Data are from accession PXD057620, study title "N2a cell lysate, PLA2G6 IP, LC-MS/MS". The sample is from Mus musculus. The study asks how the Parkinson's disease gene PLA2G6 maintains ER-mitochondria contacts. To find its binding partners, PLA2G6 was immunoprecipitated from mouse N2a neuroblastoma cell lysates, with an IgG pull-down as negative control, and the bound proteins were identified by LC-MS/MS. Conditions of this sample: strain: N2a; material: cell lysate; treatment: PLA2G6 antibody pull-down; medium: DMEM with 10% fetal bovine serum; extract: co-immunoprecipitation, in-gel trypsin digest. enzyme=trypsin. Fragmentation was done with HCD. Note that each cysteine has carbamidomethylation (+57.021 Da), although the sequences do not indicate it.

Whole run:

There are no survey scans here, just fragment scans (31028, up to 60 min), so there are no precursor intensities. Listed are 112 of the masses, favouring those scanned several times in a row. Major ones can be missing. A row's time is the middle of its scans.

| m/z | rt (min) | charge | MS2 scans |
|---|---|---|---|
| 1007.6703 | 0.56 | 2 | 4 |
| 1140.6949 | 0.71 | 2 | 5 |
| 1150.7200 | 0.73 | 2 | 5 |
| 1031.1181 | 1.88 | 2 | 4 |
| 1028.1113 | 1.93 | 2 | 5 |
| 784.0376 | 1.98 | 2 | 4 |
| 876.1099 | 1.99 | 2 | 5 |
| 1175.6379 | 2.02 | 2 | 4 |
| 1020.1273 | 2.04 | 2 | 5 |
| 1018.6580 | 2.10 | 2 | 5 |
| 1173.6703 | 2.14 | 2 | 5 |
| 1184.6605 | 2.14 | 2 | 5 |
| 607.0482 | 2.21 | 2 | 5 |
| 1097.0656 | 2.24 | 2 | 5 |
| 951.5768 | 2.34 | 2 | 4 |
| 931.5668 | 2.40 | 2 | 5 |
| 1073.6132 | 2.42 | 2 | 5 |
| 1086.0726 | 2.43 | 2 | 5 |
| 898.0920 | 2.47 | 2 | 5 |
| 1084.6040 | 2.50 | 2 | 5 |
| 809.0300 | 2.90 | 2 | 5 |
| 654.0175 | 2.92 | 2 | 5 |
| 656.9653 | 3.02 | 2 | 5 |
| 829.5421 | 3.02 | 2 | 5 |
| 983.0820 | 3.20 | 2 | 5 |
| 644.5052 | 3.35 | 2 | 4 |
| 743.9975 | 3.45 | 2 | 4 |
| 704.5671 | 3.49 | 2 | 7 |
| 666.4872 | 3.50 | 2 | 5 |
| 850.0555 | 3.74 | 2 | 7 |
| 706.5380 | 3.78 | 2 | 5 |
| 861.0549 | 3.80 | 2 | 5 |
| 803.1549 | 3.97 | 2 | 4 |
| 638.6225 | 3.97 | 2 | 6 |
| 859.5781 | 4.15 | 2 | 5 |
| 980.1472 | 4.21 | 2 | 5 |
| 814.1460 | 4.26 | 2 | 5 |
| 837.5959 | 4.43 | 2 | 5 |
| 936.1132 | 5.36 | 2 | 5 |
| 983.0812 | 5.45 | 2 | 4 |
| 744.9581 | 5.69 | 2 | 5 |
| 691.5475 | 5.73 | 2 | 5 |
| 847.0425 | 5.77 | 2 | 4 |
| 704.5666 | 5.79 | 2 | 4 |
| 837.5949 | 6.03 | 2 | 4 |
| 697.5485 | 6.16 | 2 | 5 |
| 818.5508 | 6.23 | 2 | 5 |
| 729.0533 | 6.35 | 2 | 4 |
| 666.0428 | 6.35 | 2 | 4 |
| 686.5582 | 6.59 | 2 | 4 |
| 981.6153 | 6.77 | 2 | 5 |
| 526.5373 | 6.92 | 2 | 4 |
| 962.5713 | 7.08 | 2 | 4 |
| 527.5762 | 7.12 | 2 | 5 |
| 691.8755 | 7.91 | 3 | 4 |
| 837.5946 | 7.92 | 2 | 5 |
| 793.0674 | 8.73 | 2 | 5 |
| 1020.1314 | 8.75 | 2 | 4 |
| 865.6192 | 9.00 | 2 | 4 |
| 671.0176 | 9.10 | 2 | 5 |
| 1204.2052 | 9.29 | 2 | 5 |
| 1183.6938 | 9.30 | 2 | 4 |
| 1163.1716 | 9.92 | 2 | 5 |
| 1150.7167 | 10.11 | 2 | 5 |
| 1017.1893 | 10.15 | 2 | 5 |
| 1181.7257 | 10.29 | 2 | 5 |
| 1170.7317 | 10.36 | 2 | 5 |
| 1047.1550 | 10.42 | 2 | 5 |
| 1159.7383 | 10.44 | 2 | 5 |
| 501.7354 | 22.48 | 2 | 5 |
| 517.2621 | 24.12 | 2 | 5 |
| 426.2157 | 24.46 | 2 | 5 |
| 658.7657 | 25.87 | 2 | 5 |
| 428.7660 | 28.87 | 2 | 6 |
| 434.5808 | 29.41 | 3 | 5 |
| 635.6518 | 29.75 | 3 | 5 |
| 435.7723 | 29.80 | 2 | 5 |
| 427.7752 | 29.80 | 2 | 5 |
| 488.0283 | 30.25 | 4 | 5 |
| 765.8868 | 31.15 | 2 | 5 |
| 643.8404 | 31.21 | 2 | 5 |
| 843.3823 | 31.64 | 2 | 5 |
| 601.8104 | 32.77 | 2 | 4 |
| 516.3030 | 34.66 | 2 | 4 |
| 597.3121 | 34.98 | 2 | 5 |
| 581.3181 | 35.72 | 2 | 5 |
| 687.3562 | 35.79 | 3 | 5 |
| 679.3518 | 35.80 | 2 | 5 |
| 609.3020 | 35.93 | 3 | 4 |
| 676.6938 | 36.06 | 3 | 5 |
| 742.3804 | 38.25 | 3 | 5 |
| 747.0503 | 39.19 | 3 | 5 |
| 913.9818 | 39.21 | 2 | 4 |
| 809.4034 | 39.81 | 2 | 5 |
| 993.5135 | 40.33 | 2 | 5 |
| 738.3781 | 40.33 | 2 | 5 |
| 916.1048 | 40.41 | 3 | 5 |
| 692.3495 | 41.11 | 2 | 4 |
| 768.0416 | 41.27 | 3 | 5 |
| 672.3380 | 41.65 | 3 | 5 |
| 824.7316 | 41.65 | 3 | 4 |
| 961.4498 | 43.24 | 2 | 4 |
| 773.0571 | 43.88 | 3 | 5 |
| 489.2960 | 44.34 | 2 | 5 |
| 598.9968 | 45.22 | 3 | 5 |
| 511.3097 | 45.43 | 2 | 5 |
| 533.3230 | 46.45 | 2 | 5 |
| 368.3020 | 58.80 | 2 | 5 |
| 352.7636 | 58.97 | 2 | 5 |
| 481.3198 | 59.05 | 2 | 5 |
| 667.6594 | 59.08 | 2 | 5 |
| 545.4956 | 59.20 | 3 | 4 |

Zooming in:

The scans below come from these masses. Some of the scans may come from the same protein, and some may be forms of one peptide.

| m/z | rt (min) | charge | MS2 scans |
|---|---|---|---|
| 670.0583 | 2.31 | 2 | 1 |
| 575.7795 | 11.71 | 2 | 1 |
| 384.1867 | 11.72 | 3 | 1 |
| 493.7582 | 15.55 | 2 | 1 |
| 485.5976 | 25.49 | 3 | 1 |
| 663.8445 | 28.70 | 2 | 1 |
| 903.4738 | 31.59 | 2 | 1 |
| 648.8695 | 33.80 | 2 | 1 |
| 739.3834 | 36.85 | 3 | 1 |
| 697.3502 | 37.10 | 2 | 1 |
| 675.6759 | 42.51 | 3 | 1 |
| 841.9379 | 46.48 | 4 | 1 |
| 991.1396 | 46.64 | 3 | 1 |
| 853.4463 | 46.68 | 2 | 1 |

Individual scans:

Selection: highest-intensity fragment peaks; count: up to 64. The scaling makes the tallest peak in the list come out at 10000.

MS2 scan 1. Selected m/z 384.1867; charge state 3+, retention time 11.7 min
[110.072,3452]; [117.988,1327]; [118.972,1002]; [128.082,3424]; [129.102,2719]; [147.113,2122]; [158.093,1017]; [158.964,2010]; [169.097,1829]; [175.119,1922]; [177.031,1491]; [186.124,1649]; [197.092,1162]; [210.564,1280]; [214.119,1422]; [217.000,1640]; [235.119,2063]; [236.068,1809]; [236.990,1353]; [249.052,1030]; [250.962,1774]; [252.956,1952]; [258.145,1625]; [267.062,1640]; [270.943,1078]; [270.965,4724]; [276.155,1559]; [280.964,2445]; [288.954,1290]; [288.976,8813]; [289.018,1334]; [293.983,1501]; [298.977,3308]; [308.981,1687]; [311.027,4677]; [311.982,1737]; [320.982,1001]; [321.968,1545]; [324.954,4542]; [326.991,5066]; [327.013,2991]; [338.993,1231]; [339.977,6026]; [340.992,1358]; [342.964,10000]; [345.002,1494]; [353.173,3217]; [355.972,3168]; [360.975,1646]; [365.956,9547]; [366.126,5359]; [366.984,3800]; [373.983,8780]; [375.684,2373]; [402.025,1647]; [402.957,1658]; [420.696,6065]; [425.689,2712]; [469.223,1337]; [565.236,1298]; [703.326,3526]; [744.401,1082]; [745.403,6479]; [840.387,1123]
Top hit: VNPHGSGPEEK
Estimated confidence: 90%
From: Glypican-1 (Gpc1, Q9QZF2)
Annotated peaks: 110.072 imm H, 129.102 y(1)-H2O, 147.113 y(1), 186.124 a(2), 197.092 b(2)-NH3, 214.119 b(2), 258.145 y(2)-H2O, 276.155 y(2), 420.696 y(8)++, 469.223 y(9)++, 703.326 y(7), 840.387 y(8)

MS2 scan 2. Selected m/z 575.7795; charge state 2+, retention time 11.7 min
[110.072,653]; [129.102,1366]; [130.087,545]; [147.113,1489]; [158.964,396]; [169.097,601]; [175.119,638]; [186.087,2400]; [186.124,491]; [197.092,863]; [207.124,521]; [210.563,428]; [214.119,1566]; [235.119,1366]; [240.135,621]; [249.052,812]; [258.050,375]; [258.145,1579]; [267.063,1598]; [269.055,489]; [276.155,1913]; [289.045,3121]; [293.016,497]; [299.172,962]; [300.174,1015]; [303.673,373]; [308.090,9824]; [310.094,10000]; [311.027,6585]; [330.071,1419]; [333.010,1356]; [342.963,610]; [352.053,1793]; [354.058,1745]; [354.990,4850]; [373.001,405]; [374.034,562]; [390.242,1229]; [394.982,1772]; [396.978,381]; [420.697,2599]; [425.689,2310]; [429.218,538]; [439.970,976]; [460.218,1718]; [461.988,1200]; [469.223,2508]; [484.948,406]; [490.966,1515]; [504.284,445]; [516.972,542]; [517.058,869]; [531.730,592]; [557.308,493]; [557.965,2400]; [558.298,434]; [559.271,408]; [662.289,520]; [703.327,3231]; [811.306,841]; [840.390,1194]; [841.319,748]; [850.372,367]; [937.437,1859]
Same neutral mass as scan 1, at another charge and at about the same time. Shared peaks include scan 1's b(2), y(1), y(2), y(7), y(8), y(8)++ and y(9)++.
Top hit: VNPHGSGPEEK
Estimated confidence: 99%
From: Glypican-1 (Gpc1, Q9QZF2)
Annotated peaks: 110.072 imm H, 129.102 y(1)-H2O, 130.087 y(1)-NH3, 147.113 y(1), 186.124 a(2), 197.092 b(2)-NH3, 214.119 b(2), 258.145 y(2)-H2O, 276.155 y(2), 420.697 y(8)++, 460.218 y(9)-H2O++, 469.223 y(9)++, 559.271 y(5), 703.327 y(7), 840.390 y(8), 937.437 y(9)

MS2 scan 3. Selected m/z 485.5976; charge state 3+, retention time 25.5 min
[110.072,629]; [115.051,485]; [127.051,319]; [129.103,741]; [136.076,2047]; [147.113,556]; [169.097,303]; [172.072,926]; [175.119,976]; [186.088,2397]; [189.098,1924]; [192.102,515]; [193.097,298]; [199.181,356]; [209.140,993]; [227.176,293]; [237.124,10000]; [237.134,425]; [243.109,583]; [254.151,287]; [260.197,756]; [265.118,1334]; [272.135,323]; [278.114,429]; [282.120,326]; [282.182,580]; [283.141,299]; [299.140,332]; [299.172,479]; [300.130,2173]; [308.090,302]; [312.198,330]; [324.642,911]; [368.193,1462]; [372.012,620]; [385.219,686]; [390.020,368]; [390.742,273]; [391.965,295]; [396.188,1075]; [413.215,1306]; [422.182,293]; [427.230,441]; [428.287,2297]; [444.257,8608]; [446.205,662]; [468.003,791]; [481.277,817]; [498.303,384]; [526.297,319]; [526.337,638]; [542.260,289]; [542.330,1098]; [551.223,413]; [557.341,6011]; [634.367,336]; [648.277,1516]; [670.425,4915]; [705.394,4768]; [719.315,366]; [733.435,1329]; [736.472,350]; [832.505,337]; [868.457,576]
Top hit: KVAQVPLAPECSR
Estimated confidence: 90%
From: Glypican-1 (Gpc1, Q9QZF2)
Annotated peaks: 175.119 y(1), 282.182 b(3)-NH3, 312.198 b(6)++, 324.642 y(5)++, 422.182 y(3), 526.337 b(5), 551.223 y(4), 648.277 y(5), 719.315 y(6), 736.472 b(7)

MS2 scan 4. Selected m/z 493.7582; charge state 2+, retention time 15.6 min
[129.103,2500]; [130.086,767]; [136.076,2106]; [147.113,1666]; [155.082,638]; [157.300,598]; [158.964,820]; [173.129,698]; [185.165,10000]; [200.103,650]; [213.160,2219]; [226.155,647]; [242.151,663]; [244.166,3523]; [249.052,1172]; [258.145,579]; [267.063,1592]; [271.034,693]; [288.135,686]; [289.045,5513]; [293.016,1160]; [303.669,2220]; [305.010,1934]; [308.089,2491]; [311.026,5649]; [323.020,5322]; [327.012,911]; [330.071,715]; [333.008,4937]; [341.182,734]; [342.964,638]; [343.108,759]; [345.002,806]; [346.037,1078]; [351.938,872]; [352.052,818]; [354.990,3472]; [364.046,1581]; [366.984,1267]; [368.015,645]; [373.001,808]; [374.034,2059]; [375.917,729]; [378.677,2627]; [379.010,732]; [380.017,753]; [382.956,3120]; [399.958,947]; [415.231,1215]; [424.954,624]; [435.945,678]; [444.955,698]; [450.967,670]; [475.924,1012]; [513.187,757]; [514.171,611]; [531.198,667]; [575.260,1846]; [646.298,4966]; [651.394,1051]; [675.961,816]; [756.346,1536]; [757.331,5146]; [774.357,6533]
Top hit: VIQACGNPK
Estimated confidence: 99%
From: Glypican-1 (Gpc1, Q9QZF2)
Annotated peaks: 129.103 y(1)-H2O, 130.086 y(1)-NH3, 147.113 y(1), 185.165 a(2), 213.160 b(2), 226.155 y(2)-H2O, 244.166 y(2), 288.135 y(5)++, 341.182 y(3)-NH3, 415.231 y(4), 575.260 y(5), 646.298 y(6), 757.331 y(7)-NH3, 774.357 y(7)

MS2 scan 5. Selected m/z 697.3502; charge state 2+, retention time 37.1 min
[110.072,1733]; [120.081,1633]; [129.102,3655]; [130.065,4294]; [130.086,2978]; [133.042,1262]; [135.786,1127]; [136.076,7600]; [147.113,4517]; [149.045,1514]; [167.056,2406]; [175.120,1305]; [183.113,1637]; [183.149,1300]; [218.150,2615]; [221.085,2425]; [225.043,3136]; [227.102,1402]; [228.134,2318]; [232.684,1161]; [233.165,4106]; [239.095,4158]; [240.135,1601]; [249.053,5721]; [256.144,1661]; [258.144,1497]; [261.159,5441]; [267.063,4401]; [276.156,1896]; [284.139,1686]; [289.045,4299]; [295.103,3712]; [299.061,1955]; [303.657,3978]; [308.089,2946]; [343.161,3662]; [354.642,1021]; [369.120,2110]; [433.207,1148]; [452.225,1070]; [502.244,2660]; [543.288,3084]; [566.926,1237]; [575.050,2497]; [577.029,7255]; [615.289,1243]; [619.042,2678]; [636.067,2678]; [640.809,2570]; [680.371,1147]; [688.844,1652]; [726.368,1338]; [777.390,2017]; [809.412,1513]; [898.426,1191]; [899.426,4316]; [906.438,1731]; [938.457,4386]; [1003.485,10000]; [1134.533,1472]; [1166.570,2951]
Top hit: LNDLEEALQQAK and a sodium ion in place of a proton (+21.982 Da), position not fixed by the fragments
Estimated confidence: 90%
From: Keratin, type II cytoskeletal 2 epidermal (KRT2, P35908, Homo sapiens) (or a close relative), a common contaminant
Annotated peaks: 129.102 y(1)-H2O, 130.086 y(1)-NH3, 147.113 y(1), 218.150 y(2), 228.134 b(2), 343.161 b(3), 640.809 y(11)++, 688.844 prec-NH3++, 809.412 y(7), 938.457 y(8), 1166.570 y(10)

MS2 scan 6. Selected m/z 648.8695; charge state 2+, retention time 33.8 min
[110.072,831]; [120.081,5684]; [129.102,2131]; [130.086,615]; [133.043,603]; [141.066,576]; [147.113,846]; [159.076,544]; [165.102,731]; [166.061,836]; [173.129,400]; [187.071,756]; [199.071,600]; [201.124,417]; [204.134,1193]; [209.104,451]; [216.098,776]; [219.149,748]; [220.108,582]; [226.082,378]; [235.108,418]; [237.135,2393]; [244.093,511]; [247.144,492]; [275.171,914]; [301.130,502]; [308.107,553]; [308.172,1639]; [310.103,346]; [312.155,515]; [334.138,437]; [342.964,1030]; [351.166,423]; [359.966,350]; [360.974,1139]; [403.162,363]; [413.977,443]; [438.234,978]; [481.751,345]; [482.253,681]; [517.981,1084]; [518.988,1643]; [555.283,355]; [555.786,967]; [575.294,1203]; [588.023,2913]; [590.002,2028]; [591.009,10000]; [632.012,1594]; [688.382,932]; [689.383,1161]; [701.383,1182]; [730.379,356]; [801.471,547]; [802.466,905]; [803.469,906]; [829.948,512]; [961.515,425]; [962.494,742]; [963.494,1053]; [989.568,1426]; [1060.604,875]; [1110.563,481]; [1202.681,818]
Top hit: VHAPVEYLQIK
Estimated confidence: 90%
From: IgE-binding protein (Iap, P03975)
Annotated peaks: 110.072 imm H, 129.102 y(1)-H2O, 130.086 y(1)-NH3, 147.113 y(1), 237.135 b(2), 308.172 b(3), 989.568 y(8), 1060.604 y(9)

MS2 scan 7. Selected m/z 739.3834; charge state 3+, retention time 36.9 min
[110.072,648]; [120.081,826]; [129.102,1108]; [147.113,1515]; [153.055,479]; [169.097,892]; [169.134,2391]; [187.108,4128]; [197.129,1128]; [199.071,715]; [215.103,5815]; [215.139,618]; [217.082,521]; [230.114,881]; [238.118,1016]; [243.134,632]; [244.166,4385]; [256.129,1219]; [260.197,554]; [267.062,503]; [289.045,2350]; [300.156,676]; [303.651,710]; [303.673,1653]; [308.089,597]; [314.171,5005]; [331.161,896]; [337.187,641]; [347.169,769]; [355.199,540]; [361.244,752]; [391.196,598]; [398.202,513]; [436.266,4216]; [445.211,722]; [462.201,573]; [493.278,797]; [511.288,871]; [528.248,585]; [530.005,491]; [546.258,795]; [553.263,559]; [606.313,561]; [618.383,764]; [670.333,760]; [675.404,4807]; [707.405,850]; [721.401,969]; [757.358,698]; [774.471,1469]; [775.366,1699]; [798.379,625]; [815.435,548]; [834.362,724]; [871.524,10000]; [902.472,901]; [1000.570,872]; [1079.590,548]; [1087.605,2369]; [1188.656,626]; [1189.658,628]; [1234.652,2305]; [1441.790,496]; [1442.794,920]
Top hit: DVVMTQTPASVSEPVGGTVTIK
Estimated confidence: 99%
Annotated peaks: 129.102 y(1)-H2O, 147.113 y(1), 169.097 PA internal, 169.134 PV-CO internal, 187.108 a(2), 197.129 PV internal, 199.071 SE-H2O internal, 215.103 b(2), 215.139 TI internal, 217.082 SE internal, 230.114 TQ internal, 238.118 PAS-H2O internal, 256.129 PAS internal, 260.197 y(2), 314.171 b(3), 331.161 TQT internal, 355.199 PASV internal, 361.244 y(3), 398.202 QTPA internal, 436.266 y(9)++, 445.211 b(4), 462.201 MTQT internal, 511.288 PVGGTV internal, 528.248 b(5)-H2O, 546.258 b(5), 618.383 y(6), 675.404 y(7), 721.401 y(15)++, 757.358 b(7)-H2O, 774.471 y(8), 775.366 b(7), 871.524 y(9), 1000.570 y(10), 1087.605 y(11), 1441.790 y(15)

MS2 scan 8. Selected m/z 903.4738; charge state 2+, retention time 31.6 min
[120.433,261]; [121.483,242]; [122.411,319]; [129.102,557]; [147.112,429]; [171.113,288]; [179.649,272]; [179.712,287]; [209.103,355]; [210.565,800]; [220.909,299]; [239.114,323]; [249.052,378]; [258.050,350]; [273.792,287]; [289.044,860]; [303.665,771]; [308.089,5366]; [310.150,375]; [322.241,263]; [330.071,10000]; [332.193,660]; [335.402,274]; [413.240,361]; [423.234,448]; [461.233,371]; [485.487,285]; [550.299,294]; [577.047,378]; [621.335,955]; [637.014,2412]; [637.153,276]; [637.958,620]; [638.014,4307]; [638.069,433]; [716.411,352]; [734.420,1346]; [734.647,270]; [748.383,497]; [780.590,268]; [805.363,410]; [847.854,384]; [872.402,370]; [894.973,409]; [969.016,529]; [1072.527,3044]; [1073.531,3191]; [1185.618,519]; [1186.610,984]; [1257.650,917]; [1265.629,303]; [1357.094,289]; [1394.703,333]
Top hit: TPLTHALPGLSEQEGQK
Estimated confidence: 99%
From: Glypican-1 (Gpc1, Q9QZF2)
Annotated peaks: 129.102 y(1)-H2O, 147.112 y(1), 171.113 a(2), 332.193 y(3), 413.240 b(4), 461.233 y(4), 550.299 b(5), 621.335 b(6), 716.411 b(7)-H2O, 734.420 b(7), 805.363 y(7), 1072.527 y(10), 1073.531 y(10) M+1, 1185.618 y(11)

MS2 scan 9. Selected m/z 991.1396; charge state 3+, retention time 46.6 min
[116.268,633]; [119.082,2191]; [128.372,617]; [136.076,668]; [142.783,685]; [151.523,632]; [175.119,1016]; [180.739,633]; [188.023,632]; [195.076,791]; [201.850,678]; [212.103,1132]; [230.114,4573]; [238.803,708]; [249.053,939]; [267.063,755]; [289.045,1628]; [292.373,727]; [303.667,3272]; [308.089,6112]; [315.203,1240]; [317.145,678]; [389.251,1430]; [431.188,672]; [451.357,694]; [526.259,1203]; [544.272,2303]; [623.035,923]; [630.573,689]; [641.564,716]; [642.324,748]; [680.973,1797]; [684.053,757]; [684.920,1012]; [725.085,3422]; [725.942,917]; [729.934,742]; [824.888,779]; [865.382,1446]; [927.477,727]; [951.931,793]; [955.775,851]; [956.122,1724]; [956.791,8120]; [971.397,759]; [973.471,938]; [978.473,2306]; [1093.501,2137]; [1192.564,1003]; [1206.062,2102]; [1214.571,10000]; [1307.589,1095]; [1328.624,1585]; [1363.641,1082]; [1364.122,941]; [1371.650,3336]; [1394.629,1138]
Top hit: TQSNLPTSLEGLSNLSDVDLSCNDLTR with a sodium ion in place of a proton (+21.982 Da); the site is not settled
Estimated confidence: 40%
From: Protein flightless-1 homolog (Flii, Q9JJ28), if the peptide is right
Annotated peaks: 175.119 y(1), 212.103 b(2)-H2O, 230.114 b(2), 317.145 b(3), 389.251 y(3), 431.188 b(4), 526.259 b(5)-H2O, 544.272 b(5), 865.382 y(7), 978.473 y(8), 1192.564 y(10), 1206.062 y(22)-NH3++, 1214.571 y(22)++, 1307.589 y(11), 1371.650 y(25)++, 1394.629 y(12)

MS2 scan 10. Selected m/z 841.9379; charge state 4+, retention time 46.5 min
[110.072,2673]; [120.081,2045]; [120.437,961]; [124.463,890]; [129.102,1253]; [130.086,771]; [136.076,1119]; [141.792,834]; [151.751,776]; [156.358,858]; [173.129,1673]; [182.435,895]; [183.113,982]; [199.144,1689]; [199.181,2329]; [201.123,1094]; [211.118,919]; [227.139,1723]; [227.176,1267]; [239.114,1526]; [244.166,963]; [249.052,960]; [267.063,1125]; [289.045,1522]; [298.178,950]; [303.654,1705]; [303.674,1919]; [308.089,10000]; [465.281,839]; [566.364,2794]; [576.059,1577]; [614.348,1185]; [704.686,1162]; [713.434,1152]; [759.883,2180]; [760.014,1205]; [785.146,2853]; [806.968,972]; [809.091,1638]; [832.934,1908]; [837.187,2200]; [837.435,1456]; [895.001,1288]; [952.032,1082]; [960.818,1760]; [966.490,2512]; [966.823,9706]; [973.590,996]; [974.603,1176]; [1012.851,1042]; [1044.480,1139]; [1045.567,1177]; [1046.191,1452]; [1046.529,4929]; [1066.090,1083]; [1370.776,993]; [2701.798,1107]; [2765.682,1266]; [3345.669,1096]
Top hit: no reliable match

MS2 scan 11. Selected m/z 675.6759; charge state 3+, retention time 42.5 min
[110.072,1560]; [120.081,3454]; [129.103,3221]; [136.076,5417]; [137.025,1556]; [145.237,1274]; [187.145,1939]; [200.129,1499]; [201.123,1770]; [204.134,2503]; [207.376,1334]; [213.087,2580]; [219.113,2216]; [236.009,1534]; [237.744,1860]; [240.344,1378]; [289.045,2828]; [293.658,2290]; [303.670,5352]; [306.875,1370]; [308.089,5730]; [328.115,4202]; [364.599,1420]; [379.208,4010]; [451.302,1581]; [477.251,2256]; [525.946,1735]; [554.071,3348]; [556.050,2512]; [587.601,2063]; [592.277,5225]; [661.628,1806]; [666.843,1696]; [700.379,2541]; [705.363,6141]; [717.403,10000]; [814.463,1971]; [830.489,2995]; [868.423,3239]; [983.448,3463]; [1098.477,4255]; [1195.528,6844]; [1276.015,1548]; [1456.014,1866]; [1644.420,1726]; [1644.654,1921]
Top hit: QLHPQLLPDDYLDCLGK
Estimated confidence: 99%
From: Glypican-1 (Gpc1, Q9QZF2)
Annotated peaks: 110.072 imm H, 129.103 y(1)-H2O, 136.076 imm Y, 204.134 y(2), 213.087 PD internal, 293.658 b(5)-H2O++, 328.115 PDD internal, 379.208 b(3), 477.251 y(4), 592.277 y(5), 700.379 b(6)-NH3, 705.363 y(6), 717.403 b(6), 830.489 b(7), 868.423 y(7), 983.448 y(8), 1098.477 y(9), 1195.528 y(10)

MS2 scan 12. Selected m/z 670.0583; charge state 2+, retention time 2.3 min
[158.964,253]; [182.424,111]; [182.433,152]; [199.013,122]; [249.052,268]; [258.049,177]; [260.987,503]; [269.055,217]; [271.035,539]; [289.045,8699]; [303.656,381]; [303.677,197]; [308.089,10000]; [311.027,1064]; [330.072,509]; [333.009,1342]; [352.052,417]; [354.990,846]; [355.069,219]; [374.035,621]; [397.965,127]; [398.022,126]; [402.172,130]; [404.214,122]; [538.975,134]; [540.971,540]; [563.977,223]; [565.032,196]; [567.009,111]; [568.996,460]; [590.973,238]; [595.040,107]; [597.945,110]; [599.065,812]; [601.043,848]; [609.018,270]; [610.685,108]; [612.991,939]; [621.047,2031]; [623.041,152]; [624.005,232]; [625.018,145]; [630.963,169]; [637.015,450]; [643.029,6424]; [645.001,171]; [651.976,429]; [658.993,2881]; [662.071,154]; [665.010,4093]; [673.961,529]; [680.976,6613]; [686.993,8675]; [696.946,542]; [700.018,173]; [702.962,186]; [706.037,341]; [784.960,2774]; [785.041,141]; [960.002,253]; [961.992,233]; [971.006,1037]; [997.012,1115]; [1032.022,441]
Top hit: unassigned

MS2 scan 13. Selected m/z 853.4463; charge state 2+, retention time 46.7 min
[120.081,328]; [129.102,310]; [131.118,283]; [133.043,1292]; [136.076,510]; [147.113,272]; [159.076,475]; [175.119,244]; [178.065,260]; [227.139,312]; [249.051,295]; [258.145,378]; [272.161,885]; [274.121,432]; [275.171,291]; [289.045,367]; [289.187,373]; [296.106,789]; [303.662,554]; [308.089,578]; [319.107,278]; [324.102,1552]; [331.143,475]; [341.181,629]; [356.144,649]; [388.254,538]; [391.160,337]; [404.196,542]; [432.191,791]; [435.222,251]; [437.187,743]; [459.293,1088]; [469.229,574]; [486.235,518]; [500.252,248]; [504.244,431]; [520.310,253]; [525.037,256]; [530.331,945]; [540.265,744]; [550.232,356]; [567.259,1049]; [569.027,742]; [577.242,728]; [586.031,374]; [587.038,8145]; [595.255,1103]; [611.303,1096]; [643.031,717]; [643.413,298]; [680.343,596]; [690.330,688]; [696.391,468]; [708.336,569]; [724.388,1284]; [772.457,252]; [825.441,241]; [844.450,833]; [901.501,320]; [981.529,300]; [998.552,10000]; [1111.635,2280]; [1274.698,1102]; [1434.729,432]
Top hit: TGLCYLPEELAALQK
Estimated confidence: 99%
From: Protein flightless-1 homolog (Flii, Q9JJ28)
Annotated peaks: 129.102 y(1)-H2O, 133.043 imm C(cam), 136.076 imm Y, 147.113 y(1), 159.076 b(2), 258.145 y(2)-NH3, 272.161 b(3), 274.121 LC internal, 275.171 y(2), 296.106 CY-CO internal, 324.102 CY internal, 331.143 GLC internal, 356.144 PEE internal, 388.254 y(3), 404.196 a(4), 432.191 b(4), 437.187 LCY internal, 459.293 y(4), 469.229 LPEE internal, 530.331 y(5), 540.265 PEELA internal, 567.259 a(5), 577.242 b(5)-H2O, 595.255 b(5), 611.303 PEELAA internal, 643.413 y(6), 680.343 a(6), 690.330 b(6)-H2O, 708.336 b(6), 772.457 y(7), 901.501 y(8), 981.529 y(9)-NH3, 998.552 y(9), 1111.635 y(10), 1274.698 y(11), 1434.729 y(12)

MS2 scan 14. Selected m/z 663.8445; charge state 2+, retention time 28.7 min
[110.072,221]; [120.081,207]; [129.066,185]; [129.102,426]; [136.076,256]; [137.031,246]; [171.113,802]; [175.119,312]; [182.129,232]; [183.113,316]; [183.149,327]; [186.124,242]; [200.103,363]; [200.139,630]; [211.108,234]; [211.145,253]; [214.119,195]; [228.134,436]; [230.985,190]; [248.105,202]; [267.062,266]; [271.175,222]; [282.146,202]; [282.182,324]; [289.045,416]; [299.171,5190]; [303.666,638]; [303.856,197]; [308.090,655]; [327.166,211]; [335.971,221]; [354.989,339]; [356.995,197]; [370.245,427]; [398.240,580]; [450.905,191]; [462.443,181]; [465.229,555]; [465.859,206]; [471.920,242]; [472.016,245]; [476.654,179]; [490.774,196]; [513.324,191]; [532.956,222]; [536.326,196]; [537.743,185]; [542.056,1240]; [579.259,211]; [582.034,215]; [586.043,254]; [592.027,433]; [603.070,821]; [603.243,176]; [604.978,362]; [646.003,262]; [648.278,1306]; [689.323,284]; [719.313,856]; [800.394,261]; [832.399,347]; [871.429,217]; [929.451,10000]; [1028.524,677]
Relative to scan 3, this peptide measures about 128.10 Da lighter. Recurring here: scan 3's y(1), y(5) and y(6). Moved by the same mass: that scan's b(5) to 398.240 (b(4) here).
Top hit: VAQVPLAPECSR
Estimated confidence: 99%
From: Glypican-1 (Gpc1, Q9QZF2)
Annotated peaks: 171.113 b(2), 175.119 y(1), 183.149 PL-CO internal, 200.103 AQ internal, 200.139 QV-CO internal, 211.145 PL internal, 228.134 QV internal, 271.175 a(3), 282.146 b(3)-NH3, 282.182 PLA internal, 299.171 b(3), 370.245 a(4), 398.240 b(4), 465.229 y(8)++, 648.278 y(5), 719.313 y(6), 832.399 y(7), 929.451 y(8), 1028.524 y(9)

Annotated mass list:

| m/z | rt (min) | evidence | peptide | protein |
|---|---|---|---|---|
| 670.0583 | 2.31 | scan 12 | not assigned | - |
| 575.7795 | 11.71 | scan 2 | VNPHGSGPEEK | Gpc1 |
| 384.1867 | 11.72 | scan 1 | VNPHGSGPEEK | Gpc1 |
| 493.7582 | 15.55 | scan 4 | VIQACGNPK | Gpc1 |
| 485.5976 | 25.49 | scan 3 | KVAQVPLAPECSR | Gpc1 |
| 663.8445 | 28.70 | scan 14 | VAQVPLAPECSR | Gpc1 |
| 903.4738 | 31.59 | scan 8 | TPLTHALPGLSEQEGQK | Gpc1 |
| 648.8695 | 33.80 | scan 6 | VHAPVEYLQIK | Iap |
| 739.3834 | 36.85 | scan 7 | DVVMTQTPASVSEPVGGTVTIK | - |
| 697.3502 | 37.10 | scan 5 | LNDLEEALQQAK with a sodium ion in place of a proton (+21.982 Da) (unlocalised) | KRT2 of Homo sapiens (or a close relative), a contaminant |
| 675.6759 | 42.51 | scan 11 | QLHPQLLPDDYLDCLGK | Gpc1 |
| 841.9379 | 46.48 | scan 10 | not assigned | - |
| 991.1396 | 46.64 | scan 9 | TQSNLPTSLEGLSNLSDVDLSCNDLTR with a sodium ion in place of a proton (+21.982 Da) (unlocalised) (only a guess) | Flii, if the peptide is right |
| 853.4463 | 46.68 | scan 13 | TGLCYLPEELAALQK | Flii |

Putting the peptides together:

- Scans 1, 2, 3, 4, 8, 11 and 14: 6 peptides of Glypican-1 (Gpc1, Q9QZF2). These scans cover residues 177-193, 235-247, 338-357 and 511-527 of its 557 residues.